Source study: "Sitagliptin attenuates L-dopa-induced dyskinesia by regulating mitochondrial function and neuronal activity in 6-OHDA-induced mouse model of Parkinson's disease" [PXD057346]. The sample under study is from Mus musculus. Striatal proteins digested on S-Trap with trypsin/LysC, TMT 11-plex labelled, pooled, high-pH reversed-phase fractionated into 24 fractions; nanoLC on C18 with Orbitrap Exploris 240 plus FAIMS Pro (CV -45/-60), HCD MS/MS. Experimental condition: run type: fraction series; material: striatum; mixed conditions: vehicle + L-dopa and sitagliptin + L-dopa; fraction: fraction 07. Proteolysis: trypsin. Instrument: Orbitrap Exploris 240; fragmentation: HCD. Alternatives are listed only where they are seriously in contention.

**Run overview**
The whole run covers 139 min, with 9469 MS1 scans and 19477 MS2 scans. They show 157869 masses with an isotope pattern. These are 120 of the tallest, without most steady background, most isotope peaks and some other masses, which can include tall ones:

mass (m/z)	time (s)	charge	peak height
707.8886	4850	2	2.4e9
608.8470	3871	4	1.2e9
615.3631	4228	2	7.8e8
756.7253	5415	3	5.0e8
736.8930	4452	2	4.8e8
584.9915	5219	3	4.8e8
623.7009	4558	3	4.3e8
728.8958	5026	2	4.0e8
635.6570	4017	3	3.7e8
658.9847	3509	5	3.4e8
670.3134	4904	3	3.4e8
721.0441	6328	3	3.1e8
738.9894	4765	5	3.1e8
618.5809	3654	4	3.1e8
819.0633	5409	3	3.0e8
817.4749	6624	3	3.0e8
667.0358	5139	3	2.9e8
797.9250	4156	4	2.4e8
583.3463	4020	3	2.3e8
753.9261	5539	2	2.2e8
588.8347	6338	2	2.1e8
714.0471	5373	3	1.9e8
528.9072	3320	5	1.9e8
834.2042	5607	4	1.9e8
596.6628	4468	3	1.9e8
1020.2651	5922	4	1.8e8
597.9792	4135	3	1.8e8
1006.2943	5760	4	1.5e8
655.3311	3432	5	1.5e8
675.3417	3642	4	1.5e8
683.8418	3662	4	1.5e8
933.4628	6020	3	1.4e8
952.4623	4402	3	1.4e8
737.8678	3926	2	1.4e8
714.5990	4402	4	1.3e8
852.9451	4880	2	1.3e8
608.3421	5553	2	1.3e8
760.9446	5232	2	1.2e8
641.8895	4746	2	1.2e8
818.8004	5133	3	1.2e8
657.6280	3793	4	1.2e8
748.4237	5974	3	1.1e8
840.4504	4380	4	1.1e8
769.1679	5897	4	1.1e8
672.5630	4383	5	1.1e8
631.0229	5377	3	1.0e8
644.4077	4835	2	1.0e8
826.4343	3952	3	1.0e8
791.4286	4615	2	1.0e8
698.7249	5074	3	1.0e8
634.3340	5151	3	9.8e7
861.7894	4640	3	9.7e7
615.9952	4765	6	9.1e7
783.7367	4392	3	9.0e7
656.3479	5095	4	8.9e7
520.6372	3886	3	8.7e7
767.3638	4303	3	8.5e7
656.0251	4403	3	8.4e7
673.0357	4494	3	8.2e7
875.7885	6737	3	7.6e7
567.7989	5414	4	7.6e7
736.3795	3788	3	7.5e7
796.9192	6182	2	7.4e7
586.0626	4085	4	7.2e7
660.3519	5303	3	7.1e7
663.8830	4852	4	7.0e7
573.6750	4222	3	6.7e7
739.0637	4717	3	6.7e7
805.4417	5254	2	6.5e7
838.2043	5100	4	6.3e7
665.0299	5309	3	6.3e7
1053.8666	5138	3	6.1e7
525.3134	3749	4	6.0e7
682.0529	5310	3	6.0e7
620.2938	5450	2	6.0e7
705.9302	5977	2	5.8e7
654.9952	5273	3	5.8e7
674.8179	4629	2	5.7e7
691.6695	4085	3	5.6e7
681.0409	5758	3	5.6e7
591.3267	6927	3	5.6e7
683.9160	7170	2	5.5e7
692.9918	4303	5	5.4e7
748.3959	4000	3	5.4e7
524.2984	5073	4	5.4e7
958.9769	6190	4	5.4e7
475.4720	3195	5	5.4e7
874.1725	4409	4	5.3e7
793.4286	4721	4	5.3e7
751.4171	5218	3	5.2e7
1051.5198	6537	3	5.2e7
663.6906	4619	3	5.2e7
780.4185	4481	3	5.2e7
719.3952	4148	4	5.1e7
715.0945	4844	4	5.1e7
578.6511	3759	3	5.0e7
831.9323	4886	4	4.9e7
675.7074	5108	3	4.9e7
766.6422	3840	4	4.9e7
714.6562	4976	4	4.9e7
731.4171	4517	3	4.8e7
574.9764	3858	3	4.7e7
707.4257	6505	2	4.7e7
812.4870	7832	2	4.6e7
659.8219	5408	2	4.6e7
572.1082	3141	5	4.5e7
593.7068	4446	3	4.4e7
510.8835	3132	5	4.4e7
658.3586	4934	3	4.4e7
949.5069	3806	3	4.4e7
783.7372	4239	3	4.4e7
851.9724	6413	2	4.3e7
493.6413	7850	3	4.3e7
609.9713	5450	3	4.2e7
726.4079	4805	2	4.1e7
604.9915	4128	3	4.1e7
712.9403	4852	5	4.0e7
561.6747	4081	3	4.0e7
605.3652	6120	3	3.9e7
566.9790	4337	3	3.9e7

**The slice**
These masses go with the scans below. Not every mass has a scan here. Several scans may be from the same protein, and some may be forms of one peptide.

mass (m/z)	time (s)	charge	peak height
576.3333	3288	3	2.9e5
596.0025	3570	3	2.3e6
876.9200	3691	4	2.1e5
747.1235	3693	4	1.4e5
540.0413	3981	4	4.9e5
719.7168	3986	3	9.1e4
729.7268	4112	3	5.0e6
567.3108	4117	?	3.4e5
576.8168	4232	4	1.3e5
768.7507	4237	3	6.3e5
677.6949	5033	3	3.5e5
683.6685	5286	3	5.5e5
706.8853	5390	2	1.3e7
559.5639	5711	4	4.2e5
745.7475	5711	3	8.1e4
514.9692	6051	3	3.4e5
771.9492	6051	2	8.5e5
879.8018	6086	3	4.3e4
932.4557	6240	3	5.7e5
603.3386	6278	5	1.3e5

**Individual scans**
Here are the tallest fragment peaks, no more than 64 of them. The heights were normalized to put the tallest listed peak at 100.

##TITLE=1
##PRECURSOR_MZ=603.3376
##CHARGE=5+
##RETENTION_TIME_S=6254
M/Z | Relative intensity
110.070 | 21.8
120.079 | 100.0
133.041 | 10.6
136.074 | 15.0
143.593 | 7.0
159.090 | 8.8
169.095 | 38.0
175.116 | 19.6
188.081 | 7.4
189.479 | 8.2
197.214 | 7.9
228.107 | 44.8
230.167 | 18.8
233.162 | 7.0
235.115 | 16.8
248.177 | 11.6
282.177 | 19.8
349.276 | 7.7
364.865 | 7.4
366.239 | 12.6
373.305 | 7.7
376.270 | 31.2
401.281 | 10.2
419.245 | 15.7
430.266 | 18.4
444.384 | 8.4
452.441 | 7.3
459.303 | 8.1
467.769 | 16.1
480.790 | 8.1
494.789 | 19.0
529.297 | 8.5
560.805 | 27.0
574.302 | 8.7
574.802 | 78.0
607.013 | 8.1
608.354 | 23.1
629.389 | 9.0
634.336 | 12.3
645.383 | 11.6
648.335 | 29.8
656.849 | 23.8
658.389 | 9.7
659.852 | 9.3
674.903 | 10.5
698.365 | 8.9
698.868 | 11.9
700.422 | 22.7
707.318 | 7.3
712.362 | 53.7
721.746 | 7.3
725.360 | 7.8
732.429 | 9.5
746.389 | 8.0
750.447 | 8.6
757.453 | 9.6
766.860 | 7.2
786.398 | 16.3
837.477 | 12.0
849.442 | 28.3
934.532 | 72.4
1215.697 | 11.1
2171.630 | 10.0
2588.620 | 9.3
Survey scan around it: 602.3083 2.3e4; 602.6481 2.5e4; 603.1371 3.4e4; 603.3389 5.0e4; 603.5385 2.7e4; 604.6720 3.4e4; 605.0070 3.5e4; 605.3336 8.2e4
Match: [+229.1629]-K[+229.1629]GSQEC[+57.0215]FQFILPALPHAIDLLR as its M+1 isotope
Confidence: firm, 99%
Protein: Gephyrin (Gphn, Q8BUV3)
Annotated peaks: 110.070 -> imm. H, 120.079 -> imm. F, 133.041 -> imm. C(cam), 169.095 -> internal PA, 175.116 -> y1, 230.167 -> cleaved tag, 235.115 -> internal PH, 282.177 -> internal LPA, 366.239 -> b3(2+), 401.281 -> y3, 419.245 -> y7(2+), 430.266 -> b4(2+), 467.769 -> y8(2+), 494.789 -> b5(2+), 574.802 -> b6(2+), 608.354 -> y11(2+), 629.389 -> y5, 648.335 -> b7(2+), 700.422 -> y6, 712.362 -> b8(2+), 837.477 -> y7, 934.532 -> y8, 1215.697 -> y11

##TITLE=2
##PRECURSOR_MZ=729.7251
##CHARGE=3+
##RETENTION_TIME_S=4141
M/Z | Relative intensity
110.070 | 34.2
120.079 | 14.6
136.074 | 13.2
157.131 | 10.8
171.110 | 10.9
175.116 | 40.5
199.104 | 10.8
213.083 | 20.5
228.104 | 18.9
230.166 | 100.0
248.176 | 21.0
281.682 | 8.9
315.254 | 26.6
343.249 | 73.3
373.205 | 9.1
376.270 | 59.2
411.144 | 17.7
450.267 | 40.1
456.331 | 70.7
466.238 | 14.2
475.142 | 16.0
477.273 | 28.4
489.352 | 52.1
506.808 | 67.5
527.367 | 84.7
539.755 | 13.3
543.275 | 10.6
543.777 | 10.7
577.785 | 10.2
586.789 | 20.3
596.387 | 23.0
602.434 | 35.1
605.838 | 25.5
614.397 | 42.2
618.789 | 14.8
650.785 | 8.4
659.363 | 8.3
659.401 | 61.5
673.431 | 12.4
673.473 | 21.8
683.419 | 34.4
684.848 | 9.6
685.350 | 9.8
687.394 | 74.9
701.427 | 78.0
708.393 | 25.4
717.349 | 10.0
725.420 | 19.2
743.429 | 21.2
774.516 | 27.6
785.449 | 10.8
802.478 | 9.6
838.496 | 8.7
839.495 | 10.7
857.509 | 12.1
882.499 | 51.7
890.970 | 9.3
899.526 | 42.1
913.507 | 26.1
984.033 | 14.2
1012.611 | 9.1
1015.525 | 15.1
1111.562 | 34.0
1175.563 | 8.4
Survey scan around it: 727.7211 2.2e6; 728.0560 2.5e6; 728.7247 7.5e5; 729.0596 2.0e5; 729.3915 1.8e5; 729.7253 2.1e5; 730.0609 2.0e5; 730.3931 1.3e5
Match: [+229.1629]-IIASSPDM[+15.9949]DLPTVSALRR
Confidence: good, 95%
Could also be: [+229.1629]-IIASSPDM[+15.9949]DLPVTSALRR, speculative, 5%
The order of two neighbouring residues is in doubt.
Protein: Pyrroline-5-carboxylate reductase 2 (Pycr2, Q922Q4)
Annotated peaks (first sequence): 171.110 -> internal PT-CO, 175.116 -> y1, 199.104 -> internal PT, 213.083 -> internal PD, 230.166 -> cleaved tag, 315.254 -> a1, 343.249 -> b1, 450.267 -> y8(2+), 456.331 -> b2, 475.142 -> internal PDM[+15.9949]D, 506.808 -> y9(2+), 527.367 -> b3, 596.387 -> b4-H2O, 614.397 -> b4, 673.431 -> a5, 683.419 -> b5-H2O, 701.427 -> b5, 708.393 -> p-CH4SO(3+), 785.449 -> y7-NH3, 802.478 -> y7, 882.499 -> y8-NH3, 899.526 -> y8, 913.507 -> b7, 1012.611 -> y9, 1111.562 -> b9-CH4SO, 1175.563 -> b9

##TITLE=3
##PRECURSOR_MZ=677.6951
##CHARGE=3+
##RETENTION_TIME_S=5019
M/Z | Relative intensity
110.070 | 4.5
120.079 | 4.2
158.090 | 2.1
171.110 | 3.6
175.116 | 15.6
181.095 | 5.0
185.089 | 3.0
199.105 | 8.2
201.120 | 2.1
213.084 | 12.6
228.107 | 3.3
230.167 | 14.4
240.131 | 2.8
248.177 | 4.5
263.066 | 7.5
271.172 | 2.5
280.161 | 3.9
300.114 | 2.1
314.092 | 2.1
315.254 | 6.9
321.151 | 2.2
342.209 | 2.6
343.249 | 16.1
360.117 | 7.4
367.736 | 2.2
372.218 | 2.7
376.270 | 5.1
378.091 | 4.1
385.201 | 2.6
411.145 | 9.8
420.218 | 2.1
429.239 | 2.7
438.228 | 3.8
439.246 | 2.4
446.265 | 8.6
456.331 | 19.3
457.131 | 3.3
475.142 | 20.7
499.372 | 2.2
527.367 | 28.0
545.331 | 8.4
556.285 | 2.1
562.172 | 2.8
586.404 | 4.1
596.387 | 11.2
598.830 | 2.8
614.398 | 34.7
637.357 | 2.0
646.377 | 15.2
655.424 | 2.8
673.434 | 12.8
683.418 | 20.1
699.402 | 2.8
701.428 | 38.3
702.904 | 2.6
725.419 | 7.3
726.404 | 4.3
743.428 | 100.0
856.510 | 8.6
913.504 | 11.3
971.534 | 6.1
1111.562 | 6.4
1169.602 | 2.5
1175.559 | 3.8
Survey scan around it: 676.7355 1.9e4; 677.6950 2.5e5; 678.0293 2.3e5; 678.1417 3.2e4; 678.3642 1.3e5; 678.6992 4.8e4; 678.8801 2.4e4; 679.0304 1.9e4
Relative to scan 2, the neutral mass is about 156.09 Da lighter. Recurring here: scan 2's b1, b2, b3, b4, b5, b7, b9 and y1. Moved by the same mass, divided by the ion's charge: that scan's y7 to 646.377 (y6 here), y8 to 743.428 (y7 here), y8(2+) to 372.218 (y7(2+) here), y9 to 856.510 (y8 here).
Match: [+229.1629]-IIASSPDM[+15.9949]DLPTVSALR
Confidence: firm, 99%
Protein: Pyrroline-5-carboxylate reductase 2 (Pycr2, Q922Q4)
Annotated peaks: 158.090 -> y1-NH3, 171.110 -> internal PT-CO, 175.116 -> y1, 181.095 -> internal PT-H2O, 185.089 -> internal SP, 199.105 -> internal PT, 201.120 -> internal TV, 213.084 -> internal PD, 230.167 -> cleaved tag, 263.066 -> internal DM[+15.9949], 271.172 -> y2-NH3, 300.114 -> internal SPD, 315.254 -> a1, 342.209 -> y3-NH3, 343.249 -> b1, 360.117 -> internal PDM[+15.9949], 372.218 -> y7(2+), 378.091 -> internal DM[+15.9949]D, 385.201 -> internal PTVS, 429.239 -> y4-NH3, 446.265 -> y4, 456.331 -> b2, 475.142 -> internal PDM[+15.9949]D, 499.372 -> a3, 527.367 -> b3, 545.331 -> y5, 586.404 -> a4, 596.387 -> b4-H2O, 614.398 -> b4, 646.377 -> y6, 673.434 -> a5, 683.418 -> b5-H2O, 701.428 -> b5, 725.419 -> y7-H2O, 726.404 -> y7-NH3, 743.428 -> y7, 856.510 -> y8, 913.504 -> b7, 971.534 -> y9, 1111.562 -> b9-CH4SO, 1169.602 -> y11-CH4SO, 1175.559 -> b9

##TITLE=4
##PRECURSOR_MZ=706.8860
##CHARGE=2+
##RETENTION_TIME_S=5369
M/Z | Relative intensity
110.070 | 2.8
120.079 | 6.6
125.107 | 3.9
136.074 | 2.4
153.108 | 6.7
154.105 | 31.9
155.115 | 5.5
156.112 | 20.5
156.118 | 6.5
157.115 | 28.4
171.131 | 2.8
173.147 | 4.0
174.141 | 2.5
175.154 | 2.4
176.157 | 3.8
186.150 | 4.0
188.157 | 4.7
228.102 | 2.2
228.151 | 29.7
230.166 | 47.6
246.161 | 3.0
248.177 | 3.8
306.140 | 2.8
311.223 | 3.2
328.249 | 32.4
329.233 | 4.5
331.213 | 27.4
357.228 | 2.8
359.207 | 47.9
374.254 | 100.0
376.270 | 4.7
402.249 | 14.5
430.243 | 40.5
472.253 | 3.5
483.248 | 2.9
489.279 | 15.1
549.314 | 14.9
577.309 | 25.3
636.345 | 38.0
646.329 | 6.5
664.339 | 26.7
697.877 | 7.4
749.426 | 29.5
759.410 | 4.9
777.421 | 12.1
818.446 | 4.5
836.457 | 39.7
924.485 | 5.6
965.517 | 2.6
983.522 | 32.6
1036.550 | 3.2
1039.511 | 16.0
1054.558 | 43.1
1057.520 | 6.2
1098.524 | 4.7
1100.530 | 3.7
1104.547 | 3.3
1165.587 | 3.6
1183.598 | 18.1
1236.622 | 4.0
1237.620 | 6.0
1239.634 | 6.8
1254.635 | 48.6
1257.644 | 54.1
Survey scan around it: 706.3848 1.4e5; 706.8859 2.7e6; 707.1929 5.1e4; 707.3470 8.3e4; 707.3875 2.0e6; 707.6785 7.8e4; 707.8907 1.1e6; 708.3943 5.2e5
Match: [+229.1629]-EAFSSQGTK[+229.1629]
Confidence: speculative, 30%
Could also be: something unlisted, fair, 70%
Annotated peaks: 120.079 -> imm. F, 230.166 -> cleaved tag, 306.140 -> internal AFS, 331.213 -> a1, 359.207 -> b1, 376.270 -> y1, 402.249 -> a2, 430.243 -> b2, 549.314 -> a3, 577.309 -> b3, 636.345 -> a4, 646.329 -> b4-H2O, 664.339 -> b4, 697.877 -> p-H2O(2+), 749.426 -> y5, 818.446 -> y6-H2O, 836.457 -> y6, 965.517 -> y7-H2O, 983.522 -> y7, 1036.550 -> y8-H2O, 1054.558 -> y8

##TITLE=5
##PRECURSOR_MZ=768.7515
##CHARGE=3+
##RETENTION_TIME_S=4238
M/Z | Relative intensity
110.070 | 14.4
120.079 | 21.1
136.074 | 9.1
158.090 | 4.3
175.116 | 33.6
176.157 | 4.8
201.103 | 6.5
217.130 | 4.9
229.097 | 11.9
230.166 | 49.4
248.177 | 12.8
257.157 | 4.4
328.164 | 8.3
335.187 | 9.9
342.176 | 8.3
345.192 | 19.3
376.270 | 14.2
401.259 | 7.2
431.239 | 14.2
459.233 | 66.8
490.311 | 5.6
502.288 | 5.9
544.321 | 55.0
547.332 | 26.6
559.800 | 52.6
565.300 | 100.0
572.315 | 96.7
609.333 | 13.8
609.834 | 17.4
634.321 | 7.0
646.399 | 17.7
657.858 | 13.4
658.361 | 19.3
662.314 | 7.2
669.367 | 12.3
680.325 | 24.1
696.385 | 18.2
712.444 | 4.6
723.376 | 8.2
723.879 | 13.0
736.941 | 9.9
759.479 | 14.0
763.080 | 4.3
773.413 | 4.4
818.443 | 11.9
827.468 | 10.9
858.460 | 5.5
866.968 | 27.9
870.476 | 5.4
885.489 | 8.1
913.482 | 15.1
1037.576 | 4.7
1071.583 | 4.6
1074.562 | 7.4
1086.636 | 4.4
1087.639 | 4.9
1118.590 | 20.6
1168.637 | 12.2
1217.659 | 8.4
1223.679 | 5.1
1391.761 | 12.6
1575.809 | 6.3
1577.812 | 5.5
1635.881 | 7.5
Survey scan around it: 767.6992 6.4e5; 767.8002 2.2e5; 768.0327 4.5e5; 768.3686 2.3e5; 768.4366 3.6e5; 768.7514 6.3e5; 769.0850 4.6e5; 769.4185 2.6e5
Match: [+229.1629]-DNLPPFPASVK[+229.1629]DGYAVR
Confidence: firm, 99%
Protein: Gephyrin (Gphn, Q8BUV3)
Annotated peaks: 120.079 -> imm. F, 136.074 -> imm. Y, 158.090 -> y1-NH3, 175.116 -> y1, 230.166 -> cleaved tag, 257.157 -> y2-NH3, 342.176 -> internal PPF, 345.192 -> b1, 431.239 -> a2, 459.233 -> b2, 544.321 -> a3, 565.300 -> y5, 572.315 -> b3, 662.314 -> y6-H2O, 669.367 -> b4, 680.325 -> y6, 696.385 -> y11(2+), 712.444 -> internal PASVK[+229.1629], 763.080 -> p-NH3(3+), 818.443 -> y13(2+), 827.468 -> internal PASVK[+229.1629]D, 858.460 -> y14-NH3(2+), 866.968 -> y14(2+), 870.476 -> b12(2+), 885.489 -> a6, 913.482 -> b6, 1037.576 -> y7, 1223.679 -> y9, 1391.761 -> y11, 1635.881 -> y13
Probably co-isolated: [+229.1629]-VK[+229.1629]DSDDVPMVLVGNK[+229.1629]/3 at m/z 768.43, with 376.270 -> y1, 490.311 -> y2, 547.332 -> y3, 646.399 -> y4, 759.479 -> y5, 1086.636 -> y8, 1118.590 -> b6, 1217.659 -> b7

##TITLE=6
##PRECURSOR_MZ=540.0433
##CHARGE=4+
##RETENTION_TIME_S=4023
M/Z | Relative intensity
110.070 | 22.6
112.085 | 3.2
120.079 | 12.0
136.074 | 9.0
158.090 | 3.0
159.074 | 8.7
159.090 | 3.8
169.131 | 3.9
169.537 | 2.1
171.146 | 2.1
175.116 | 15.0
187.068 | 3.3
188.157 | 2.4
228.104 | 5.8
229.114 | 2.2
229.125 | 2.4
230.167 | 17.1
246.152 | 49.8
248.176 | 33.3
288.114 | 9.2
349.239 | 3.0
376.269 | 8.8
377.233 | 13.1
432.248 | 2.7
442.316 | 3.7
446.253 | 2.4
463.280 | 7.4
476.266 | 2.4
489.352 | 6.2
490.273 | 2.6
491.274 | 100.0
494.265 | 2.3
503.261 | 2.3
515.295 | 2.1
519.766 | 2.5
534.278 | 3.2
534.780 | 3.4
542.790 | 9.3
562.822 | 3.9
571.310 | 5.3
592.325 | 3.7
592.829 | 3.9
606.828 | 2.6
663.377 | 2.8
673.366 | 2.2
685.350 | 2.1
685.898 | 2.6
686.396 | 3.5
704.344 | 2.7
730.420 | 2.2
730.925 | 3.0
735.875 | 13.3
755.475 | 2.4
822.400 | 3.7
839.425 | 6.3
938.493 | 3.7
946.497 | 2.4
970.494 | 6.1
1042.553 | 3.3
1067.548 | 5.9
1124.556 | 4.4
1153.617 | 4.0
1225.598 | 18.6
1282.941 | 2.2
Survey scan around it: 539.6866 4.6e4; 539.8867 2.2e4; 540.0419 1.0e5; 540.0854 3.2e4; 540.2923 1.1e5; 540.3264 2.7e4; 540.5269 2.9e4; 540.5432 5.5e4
Match: [+229.1629]-FNPVTGEVPPRYPLDAR
Confidence: good, 90%
Protein: Hemopexin (Hpx, Q91X72)
Annotated peaks: 112.085 -> imm. R-NH3, 120.079 -> imm. F, 136.074 -> imm. Y, 158.090 -> y1-NH3, 159.074 -> internal TG, 175.116 -> y1, 187.068 -> internal GE, 229.114 -> internal EV, 229.125 -> y2-NH3, 230.167 -> cleaved tag, 246.152 -> y2, 288.114 -> internal TGE, 349.239 -> a1, 377.233 -> b1, 463.280 -> a2, 491.274 -> b2, 494.265 -> y8(2+), 534.278 -> y9-NH3(2+), 534.780 -> y9-NH3(2+) M+1, 542.790 -> y9(2+), 571.310 -> y5, 592.325 -> y10(2+), 592.829 -> y10(2+) M+1, 685.350 -> y12(2+), 735.875 -> y13(2+), 970.494 -> y8-NH3, 1067.548 -> y9-NH3

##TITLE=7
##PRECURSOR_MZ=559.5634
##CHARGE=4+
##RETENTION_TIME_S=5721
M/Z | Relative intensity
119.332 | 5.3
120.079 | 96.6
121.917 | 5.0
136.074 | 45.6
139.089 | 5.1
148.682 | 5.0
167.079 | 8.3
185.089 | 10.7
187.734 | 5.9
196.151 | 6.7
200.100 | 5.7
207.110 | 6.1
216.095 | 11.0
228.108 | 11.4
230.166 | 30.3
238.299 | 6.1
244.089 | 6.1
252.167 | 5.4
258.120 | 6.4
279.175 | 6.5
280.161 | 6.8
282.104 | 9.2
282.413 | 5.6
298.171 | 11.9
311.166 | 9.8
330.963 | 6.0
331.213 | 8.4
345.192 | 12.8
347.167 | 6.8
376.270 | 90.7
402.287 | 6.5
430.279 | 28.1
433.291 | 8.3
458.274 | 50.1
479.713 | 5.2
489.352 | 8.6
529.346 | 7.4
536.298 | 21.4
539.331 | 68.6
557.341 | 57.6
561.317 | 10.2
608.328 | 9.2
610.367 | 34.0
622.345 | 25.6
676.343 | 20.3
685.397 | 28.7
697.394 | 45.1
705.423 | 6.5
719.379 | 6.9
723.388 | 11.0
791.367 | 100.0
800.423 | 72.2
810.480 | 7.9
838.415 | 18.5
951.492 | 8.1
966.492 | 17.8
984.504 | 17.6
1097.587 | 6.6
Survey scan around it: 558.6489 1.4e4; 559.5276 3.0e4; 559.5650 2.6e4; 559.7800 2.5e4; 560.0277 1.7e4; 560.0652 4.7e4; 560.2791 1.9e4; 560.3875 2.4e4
Match: [+229.1629]-DLVQDPSLLGGTISAYK[+229.1629]
Confidence: firm, 99%
Protein: Gephyrin (Gphn, Q8BUV3)
Annotated peaks: 136.074 -> imm. Y, 167.079 -> internal PS-H2O, 185.089 -> internal PS, 216.095 -> internal GGT, 230.166 -> cleaved tag, 244.089 -> internal QD, 280.161 -> internal PSL-H2O, 298.171 -> internal PSL, 345.192 -> b1, 376.270 -> y1, 430.279 -> a2, 458.274 -> b2, 529.346 -> a3, 539.331 -> y2, 557.341 -> b3, 561.317 -> y9-NH3(2+), 610.367 -> y3, 685.397 -> b4, 697.394 -> y4, 800.423 -> b5, 810.480 -> y5, 966.492 -> b7-H2O, 984.504 -> b7, 1097.587 -> b8

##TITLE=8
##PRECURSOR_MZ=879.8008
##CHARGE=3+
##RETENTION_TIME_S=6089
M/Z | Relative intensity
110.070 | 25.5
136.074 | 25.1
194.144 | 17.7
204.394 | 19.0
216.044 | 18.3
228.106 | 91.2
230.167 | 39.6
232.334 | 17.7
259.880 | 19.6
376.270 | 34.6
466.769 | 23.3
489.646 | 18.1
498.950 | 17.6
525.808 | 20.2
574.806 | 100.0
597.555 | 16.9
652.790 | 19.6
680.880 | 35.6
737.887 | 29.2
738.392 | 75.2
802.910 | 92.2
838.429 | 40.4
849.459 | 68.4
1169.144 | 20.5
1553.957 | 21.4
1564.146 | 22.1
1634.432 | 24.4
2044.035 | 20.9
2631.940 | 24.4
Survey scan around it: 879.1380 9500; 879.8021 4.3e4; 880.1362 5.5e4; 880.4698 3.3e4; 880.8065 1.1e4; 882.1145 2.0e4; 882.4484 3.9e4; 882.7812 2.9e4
Match: [+229.1629]-ETK[+229.1629]DTDIVDEAIYYFK[+229.1629]
Confidence: firm, 99%
Protein: Actin-related protein 2/3 complex subunit 3 (Arpc3, Q9JM76)
Annotated peaks: 136.074 -> imm. Y, 230.167 -> cleaved tag, 376.270 -> y1, 466.769 -> b4(2+), 574.806 -> b6(2+), 680.880 -> b8(2+), 738.392 -> b9(2+), 802.910 -> b10(2+), 838.429 -> b11(2+), 849.459 -> y4

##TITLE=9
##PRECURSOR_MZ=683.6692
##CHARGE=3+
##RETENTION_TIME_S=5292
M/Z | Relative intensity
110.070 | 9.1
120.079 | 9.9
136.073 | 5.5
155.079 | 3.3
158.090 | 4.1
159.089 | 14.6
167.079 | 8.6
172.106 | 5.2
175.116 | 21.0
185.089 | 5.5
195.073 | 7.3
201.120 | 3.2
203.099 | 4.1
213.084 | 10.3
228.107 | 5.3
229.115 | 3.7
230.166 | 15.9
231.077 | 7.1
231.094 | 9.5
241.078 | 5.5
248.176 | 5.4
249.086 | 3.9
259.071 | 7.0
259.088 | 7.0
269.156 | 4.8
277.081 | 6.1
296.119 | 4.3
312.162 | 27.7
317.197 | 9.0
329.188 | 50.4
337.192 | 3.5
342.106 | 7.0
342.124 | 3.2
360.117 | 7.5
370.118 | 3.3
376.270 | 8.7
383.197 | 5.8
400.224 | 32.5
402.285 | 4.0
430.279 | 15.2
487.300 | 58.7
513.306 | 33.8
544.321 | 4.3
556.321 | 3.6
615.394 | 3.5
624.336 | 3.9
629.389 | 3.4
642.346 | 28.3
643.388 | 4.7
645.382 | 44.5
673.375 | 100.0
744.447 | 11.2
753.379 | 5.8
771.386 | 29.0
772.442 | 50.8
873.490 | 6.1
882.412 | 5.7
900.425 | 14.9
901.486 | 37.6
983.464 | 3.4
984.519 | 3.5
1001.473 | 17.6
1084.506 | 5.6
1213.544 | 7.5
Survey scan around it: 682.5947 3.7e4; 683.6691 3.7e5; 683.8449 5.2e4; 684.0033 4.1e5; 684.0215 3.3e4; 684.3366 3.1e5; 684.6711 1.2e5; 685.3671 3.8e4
Match: [+229.1629]-SLGWVEM[+15.9949]TEEELAPGR
Confidence: firm, 99%
Protein: Amyloid beta precursor protein binding family B member 1 (Apbb1, Q9QXJ1)
Annotated peaks: 155.079 -> internal PG, 158.090 -> y1-NH3, 159.089 -> imm. W, 175.116 -> y1, 201.120 -> internal VE-CO, 203.099 -> internal TE-CO, 213.084 -> internal TE-H2O, 229.115 -> internal VE, 230.166 -> cleaved tag, 231.077 -> internal M[+15.9949]T-H2O, 231.094 -> internal TE, 241.078 -> internal EE-H2O, 249.086 -> internal M[+15.9949]T, 259.071 -> internal EM[+15.9949]-H2O, 259.088 -> internal EE, 277.081 -> internal EM[+15.9949], 312.162 -> y3-NH3, 317.197 -> b1, 329.188 -> y3, 383.197 -> y4-NH3, 400.224 -> y4, 402.285 -> a2, 430.279 -> b2, 487.300 -> b3, 513.306 -> y5, 624.336 -> y6-H2O, 642.346 -> y6, 645.382 -> a4, 673.375 -> b4, 744.447 -> a5, 753.379 -> y7-H2O, 771.386 -> y7, 772.442 -> b5, 873.490 -> a6, 882.412 -> y8-H2O, 900.425 -> y8, 901.486 -> b6, 983.464 -> y9-H2O, 984.519 -> b7-CH4SO, 1001.473 -> y9, 1084.506 -> y10-CH4SO, 1213.544 -> y11-CH4SO

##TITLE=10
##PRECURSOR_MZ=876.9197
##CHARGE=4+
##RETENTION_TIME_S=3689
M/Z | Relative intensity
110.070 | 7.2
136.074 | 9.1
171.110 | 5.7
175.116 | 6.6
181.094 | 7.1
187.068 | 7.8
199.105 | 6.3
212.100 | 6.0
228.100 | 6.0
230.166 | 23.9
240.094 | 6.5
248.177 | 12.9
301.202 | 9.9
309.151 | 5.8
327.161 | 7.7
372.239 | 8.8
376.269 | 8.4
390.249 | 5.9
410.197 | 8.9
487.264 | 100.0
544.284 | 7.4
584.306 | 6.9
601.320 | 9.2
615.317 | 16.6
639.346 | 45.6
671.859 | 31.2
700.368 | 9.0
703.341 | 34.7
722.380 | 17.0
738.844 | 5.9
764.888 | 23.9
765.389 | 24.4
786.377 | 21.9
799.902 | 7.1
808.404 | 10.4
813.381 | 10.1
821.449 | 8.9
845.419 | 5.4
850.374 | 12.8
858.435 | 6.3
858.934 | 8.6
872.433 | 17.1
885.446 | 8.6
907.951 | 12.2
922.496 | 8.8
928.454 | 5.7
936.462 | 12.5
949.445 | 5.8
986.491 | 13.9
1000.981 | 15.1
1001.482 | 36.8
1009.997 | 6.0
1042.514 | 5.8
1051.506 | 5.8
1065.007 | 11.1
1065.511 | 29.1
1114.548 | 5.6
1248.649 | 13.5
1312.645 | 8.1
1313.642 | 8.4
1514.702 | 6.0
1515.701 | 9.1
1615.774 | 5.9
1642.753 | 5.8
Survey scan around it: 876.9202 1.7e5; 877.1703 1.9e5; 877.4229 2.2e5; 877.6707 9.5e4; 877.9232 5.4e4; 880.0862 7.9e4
Match: [+229.1629]-AADGPGDRFIIGESQAGEQPTQTVM[+15.9949]PGQVM[+15.9949]R
Confidence: firm, 99%
Protein: Gephyrin (Gphn, Q8BUV3)
Annotated peaks: 175.116 -> y1, 212.100 -> internal GPG, 230.166 -> cleaved tag, 301.202 -> b1, 309.151 -> internal QPT-H2O, 327.161 -> internal QPT, 372.239 -> b2, 487.264 -> b3, 544.284 -> b4, 615.317 -> b10(2+), 639.346 -> y6-CH4SO, 671.859 -> b11(2+), 700.368 -> b12(2+), 703.341 -> y6, 764.888 -> b13(2+), 765.389 -> b13(2+) M+1, 786.377 -> y7-CH4SO, 808.404 -> b14(2+), 813.381 -> b7, 850.374 -> y7, 872.433 -> b15(2+), 885.446 -> y8-CH4SO, 907.951 -> b16(2+), 936.462 -> b17(2+), 949.445 -> y8, 986.491 -> y9-CH4SO, 1000.981 -> b18(2+), 1065.007 -> b19(2+), 1114.548 -> y10-CH4SO, 1312.645 -> y12-CH4SO, 1313.642 -> y12-CH4SO M+1

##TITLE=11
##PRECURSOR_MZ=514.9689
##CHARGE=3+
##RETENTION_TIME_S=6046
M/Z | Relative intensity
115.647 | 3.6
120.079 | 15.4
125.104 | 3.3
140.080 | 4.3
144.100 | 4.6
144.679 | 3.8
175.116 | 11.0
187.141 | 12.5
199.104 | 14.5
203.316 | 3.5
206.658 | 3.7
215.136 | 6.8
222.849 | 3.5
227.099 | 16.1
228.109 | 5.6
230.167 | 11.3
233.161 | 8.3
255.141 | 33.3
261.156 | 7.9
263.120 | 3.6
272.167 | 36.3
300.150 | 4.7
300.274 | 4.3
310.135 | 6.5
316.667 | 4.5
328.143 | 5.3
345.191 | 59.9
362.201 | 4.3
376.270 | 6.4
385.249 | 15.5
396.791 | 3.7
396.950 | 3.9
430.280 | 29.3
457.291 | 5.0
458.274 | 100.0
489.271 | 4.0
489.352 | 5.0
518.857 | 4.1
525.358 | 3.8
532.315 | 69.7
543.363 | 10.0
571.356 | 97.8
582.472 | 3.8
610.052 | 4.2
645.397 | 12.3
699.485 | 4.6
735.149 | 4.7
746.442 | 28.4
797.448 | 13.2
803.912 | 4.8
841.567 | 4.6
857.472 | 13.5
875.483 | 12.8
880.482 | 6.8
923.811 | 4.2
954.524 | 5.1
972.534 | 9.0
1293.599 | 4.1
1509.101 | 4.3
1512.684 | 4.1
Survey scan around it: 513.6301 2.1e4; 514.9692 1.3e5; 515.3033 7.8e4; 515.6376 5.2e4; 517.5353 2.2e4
Match: [+229.1629]-DIIPETLFIPR
Confidence: firm, 99%
Protein: Cadherin-10 (Cdh10, P70408)
Annotated peaks: 120.079 -> imm. F, 175.116 -> y1, 187.141 -> internal TL-CO, 199.104 -> internal PE-CO, 215.136 -> internal TL, 227.099 -> internal PE, 230.167 -> cleaved tag, 233.161 -> internal LF-CO, 255.141 -> y2-NH3, 261.156 -> internal LF, 272.167 -> y2, 310.135 -> internal PET-H2O, 328.143 -> internal PET, 345.191 -> b1, 362.201 -> internal TLF, 385.249 -> y3, 430.280 -> a2, 458.274 -> b2, 532.315 -> y4, 543.363 -> a3, 571.356 -> b3, 645.397 -> y5, 746.442 -> y6, 797.448 -> b5, 857.472 -> y7-H2O, 875.483 -> y7, 880.482 -> b6-H2O, 954.524 -> y8-H2O, 972.534 -> y8

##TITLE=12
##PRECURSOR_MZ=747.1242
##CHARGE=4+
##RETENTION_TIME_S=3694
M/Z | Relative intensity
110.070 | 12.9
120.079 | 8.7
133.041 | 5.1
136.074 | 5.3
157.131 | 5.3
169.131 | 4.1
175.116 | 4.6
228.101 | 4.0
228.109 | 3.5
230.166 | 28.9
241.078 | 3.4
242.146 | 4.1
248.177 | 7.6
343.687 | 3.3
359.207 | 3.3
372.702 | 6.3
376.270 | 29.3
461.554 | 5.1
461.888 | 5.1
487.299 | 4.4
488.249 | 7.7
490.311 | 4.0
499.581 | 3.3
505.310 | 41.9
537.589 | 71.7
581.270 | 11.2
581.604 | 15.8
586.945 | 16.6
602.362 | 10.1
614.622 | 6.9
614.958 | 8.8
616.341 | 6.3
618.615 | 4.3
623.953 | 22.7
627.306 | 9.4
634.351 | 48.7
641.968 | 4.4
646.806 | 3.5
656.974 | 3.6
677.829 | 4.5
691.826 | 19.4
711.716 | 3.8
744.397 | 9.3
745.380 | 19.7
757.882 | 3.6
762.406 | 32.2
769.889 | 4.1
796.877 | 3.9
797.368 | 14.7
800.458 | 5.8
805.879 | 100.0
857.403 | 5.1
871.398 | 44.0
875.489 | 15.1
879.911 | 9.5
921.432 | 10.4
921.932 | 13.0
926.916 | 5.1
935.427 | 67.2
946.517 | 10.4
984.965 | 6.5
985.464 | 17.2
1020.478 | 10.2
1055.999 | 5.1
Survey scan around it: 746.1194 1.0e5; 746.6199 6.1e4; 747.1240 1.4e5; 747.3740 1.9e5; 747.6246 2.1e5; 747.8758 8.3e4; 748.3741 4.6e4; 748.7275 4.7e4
Match: [+229.1629]-EEIAQRC[+57.0215]HELDMQVAALQEEK[+229.1629]
Confidence: firm, 99%
Protein: Protein Hook homolog 3 (Hook3, Q8BUK6)
Annotated peaks: 110.070 -> imm. H, 133.041 -> imm. C(cam), 230.166 -> cleaved tag, 242.146 -> internal LQ, 359.207 -> b1, 372.702 -> y4-H2O(2+), 376.270 -> y1, 461.554 -> b9(3+), 461.888 -> b9(3+) M+1, 487.299 -> y2-H2O, 488.249 -> b2, 505.310 -> y2, 537.589 -> b11(3+), 581.270 -> b12(3+), 581.604 -> b12(3+) M+1, 616.341 -> y3-H2O, 623.953 -> b13(3+), 627.306 -> b8(2+), 634.351 -> y3, 656.974 -> b14(3+), 691.826 -> b9(2+), 744.397 -> y4-H2O, 745.380 -> y4-NH3, 762.406 -> y4, 796.877 -> b11-H2O(2+), 797.368 -> b11-NH3(2+), 805.879 -> b11(2+), 871.398 -> b12(2+), 875.489 -> y5, 926.916 -> b13-NH3(2+), 935.427 -> b13(2+), 946.517 -> y6, 984.965 -> b14(2+), 1020.478 -> b15(2+), 1055.999 -> b16(2+)

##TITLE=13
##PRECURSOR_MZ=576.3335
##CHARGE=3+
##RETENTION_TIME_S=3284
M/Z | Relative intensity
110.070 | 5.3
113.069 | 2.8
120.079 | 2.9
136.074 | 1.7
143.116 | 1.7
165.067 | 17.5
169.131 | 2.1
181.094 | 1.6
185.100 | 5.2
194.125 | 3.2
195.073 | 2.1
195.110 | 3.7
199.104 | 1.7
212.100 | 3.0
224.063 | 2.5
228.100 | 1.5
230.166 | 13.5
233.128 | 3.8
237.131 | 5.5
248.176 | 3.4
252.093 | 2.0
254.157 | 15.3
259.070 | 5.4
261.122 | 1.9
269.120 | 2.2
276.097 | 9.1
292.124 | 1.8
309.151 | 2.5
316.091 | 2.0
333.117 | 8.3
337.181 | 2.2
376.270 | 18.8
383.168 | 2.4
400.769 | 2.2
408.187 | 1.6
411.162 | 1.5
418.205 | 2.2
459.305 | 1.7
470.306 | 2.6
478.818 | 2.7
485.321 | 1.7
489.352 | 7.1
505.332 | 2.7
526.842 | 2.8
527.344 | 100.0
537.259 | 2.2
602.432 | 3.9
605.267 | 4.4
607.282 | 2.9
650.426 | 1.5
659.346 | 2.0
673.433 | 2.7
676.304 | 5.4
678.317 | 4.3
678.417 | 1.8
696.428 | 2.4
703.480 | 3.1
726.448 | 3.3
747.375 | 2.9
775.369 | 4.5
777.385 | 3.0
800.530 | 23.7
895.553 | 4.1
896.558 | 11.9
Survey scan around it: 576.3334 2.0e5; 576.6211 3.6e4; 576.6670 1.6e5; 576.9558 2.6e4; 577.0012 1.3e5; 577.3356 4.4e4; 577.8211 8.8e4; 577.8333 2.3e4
Match: M[+15.9949]QGILDPRPTIIK[+229.1629]
Confidence: firm, 99%
Protein: Gephyrin (Gphn, Q8BUV3)
Annotated peaks: 181.094 -> internal PT-H2O, 199.104 -> internal PT, 212.100 -> b2-CH4SO, 230.166 -> cleaved tag, 254.157 -> internal PR, 259.070 -> b2-NH3, 269.120 -> b3-CH4SO, 276.097 -> b2, 316.091 -> b3-NH3, 333.117 -> b3, 376.270 -> y1, 400.769 -> y5(2+), 470.306 -> y6-NH3(2+), 478.818 -> y6(2+), 489.352 -> y2, 527.344 -> y7(2+), 602.432 -> y3, 678.417 -> internal PRPTII, 703.480 -> y4, 726.448 -> y11(2+), 800.530 -> y5

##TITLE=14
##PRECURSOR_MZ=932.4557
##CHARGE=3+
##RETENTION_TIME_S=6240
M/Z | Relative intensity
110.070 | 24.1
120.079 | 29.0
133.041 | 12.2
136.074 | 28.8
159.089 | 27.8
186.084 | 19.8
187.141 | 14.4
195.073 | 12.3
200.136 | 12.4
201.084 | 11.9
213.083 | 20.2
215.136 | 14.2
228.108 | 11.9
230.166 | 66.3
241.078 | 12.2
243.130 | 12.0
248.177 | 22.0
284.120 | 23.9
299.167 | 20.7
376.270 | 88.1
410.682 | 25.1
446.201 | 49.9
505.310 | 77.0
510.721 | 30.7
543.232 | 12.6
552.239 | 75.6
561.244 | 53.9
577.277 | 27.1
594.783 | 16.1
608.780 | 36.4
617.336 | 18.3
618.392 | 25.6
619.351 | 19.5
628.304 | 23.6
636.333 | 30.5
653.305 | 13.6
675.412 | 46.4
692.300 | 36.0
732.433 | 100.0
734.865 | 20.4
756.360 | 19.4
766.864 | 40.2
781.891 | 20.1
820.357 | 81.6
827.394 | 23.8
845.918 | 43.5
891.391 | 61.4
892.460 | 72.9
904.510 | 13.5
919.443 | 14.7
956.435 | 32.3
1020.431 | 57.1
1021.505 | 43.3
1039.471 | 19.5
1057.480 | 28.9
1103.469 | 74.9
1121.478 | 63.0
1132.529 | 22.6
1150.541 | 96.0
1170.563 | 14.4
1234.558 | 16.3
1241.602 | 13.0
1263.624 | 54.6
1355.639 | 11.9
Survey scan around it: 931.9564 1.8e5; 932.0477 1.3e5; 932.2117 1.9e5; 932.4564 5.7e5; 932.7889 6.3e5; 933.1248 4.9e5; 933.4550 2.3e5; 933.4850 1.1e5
Match: [+229.1629]-M[+15.9949]AEDQAETIANLIEEC[+57.0215]GGLEK[+229.1629]
Confidence: firm, 99%
Protein: Importin subunit alpha-3 (Kpna4, O35343)
Annotated peaks: 133.041 -> imm. C(cam), 186.084 -> internal AN, 187.141 -> internal TI-CO, 201.084 -> internal AE, 215.136 -> internal TI, 230.166 -> cleaved tag, 243.130 -> internal IE, 299.167 -> internal IAN, 376.270 -> y1, 505.310 -> y2, 577.277 -> b3, 618.392 -> y3, 628.304 -> b4-CH4SO, 675.412 -> y4, 692.300 -> b4, 732.433 -> y5, 756.360 -> b5-CH4SO, 820.357 -> b5, 827.394 -> b6-CH4SO, 891.391 -> b6, 892.460 -> y6, 956.435 -> b7-CH4SO, 1020.431 -> b7, 1021.505 -> y7, 1057.480 -> b8-CH4SO, 1103.469 -> b8-H2O, 1121.478 -> b8, 1132.529 -> y8-H2O, 1150.541 -> y8, 1170.563 -> b9-CH4SO, 1234.558 -> b9, 1241.602 -> b10-CH4SO, 1263.624 -> y9, 1355.639 -> b11-CH4SO

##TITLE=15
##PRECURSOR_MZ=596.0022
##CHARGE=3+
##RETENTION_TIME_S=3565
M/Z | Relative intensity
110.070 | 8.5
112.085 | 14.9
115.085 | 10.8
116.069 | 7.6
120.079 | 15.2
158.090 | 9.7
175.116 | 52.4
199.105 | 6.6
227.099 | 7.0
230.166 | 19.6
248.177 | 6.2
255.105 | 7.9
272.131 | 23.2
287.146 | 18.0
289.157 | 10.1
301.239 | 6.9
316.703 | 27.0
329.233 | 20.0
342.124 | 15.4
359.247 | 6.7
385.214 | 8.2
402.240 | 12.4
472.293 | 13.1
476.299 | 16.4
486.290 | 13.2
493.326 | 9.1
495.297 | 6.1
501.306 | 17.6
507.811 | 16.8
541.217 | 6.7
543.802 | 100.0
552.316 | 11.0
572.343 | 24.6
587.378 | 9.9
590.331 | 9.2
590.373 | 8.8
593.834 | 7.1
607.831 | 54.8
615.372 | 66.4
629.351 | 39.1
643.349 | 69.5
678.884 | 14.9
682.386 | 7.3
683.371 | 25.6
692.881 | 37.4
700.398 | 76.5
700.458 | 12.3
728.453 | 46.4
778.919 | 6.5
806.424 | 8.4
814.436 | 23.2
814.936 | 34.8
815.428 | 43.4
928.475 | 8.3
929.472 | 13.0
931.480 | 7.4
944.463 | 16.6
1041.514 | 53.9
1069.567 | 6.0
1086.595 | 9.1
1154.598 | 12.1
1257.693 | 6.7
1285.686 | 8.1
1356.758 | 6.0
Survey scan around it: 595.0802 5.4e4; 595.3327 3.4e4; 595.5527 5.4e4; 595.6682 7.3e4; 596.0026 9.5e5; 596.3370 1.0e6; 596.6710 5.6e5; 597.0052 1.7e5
Match: [+229.1629]-VFRLPEDQAVINR
Confidence: firm, 99%
Protein: Dihydroorotate dehydrogenase (quinone), mitochondrial (Dhodh, O35435)
Annotated peaks: 112.085 -> imm. R-NH3, 120.079 -> imm. F, 158.090 -> y1-NH3, 175.116 -> y1, 199.105 -> internal PE-CO, 227.099 -> internal PE, 230.166 -> cleaved tag, 272.131 -> y2-NH3, 289.157 -> y2, 301.239 -> a1, 316.703 -> b3(2+), 329.233 -> b1, 342.124 -> internal PED, 385.214 -> y3-NH3, 402.240 -> y3, 476.299 -> b2, 486.290 -> b6(2+), 501.306 -> y4, 541.217 -> internal PEDQA, 543.802 -> b7(2+), 572.343 -> y5, 590.331 -> p-NH3(3+), 607.831 -> b8(2+), 615.372 -> b3-NH3, 643.349 -> b9(2+), 683.371 -> y6-NH3, 692.881 -> b10(2+), 700.398 -> y6, 728.453 -> b4-NH3, 815.428 -> y7, 944.463 -> y8, 1041.514 -> y9, 1069.567 -> b7-NH3, 1086.595 -> b7, 1154.598 -> y10, 1257.693 -> a9, 1285.686 -> b9

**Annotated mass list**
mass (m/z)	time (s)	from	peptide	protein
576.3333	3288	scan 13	M[+15.9949]QGILDPRPTIIK[+229.1629]	Gphn
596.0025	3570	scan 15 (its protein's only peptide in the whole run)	[+229.1629]-VFRLPEDQAVINR	Dhodh (rests on one peptide)
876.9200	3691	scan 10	[+229.1629]-AADGPGDRFIIGESQAGEQPTQTVM[+15.9949]PGQVM[+15.9949]R	Gphn
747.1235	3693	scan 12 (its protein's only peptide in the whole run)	[+229.1629]-EEIAQRC[+57.0215]HELDMQVAALQEEK[+229.1629]	Hook3 (rests on one peptide)
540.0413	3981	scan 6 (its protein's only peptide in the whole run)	[+229.1629]-FNPVTGEVPPRYPLDAR	Hpx (rests on one peptide)
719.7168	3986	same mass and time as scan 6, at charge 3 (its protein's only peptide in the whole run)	[+229.1629]-FNPVTGEVPPRYPLDAR	Hpx (rests on one peptide)
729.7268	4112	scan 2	[+229.1629]-IIASSPDM[+15.9949]DLPTVSALRR	Pycr2
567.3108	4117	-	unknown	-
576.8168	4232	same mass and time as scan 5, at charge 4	[+229.1629]-DNLPPFPASVK[+229.1629]DGYAVR	Gphn
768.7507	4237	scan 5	[+229.1629]-DNLPPFPASVK[+229.1629]DGYAVR	Gphn
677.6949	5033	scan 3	[+229.1629]-IIASSPDM[+15.9949]DLPTVSALR	Pycr2
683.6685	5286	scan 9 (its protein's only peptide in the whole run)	[+229.1629]-SLGWVEM[+15.9949]TEEELAPGR	Apbb1 (rests on one peptide)
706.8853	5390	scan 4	[+229.1629]-EAFSSQGTK[+229.1629] (only a guess)	-
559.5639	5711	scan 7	[+229.1629]-DLVQDPSLLGGTISAYK[+229.1629]	Gphn
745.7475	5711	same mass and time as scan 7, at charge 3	[+229.1629]-DLVQDPSLLGGTISAYK[+229.1629]	Gphn
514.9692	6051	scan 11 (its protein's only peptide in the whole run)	[+229.1629]-DIIPETLFIPR	Cdh10 (rests on one peptide)
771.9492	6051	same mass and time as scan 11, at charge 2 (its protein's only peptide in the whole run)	[+229.1629]-DIIPETLFIPR	Cdh10 (rests on one peptide)
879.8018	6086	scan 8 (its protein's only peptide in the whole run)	[+229.1629]-ETK[+229.1629]DTDIVDEAIYYFK[+229.1629]	Arpc3 (rests on one peptide)
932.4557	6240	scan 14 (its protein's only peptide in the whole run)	[+229.1629]-M[+15.9949]AEDQAETIANLIEEC[+57.0215]GGLEK[+229.1629]	Kpna4 (rests on one peptide)
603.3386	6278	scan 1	[+229.1629]-K[+229.1629]GSQEC[+57.0215]FQFILPALPHAIDLLR as its M+1 isotope	Gphn

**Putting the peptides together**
- Scans 1, 5, 7, 10 and 13: 5 peptides of Gephyrin (Gphn, Q8BUV3). These scans cover residues 41-57, 149-170, 396-443 and 679-691 of its 769 residues.
- Scans 2 and 3: 2 peptides of Pyrroline-5-carboxylate reductase 2 (Pycr2, Q922Q4). These scans cover residues 30-47 of its 320 residues.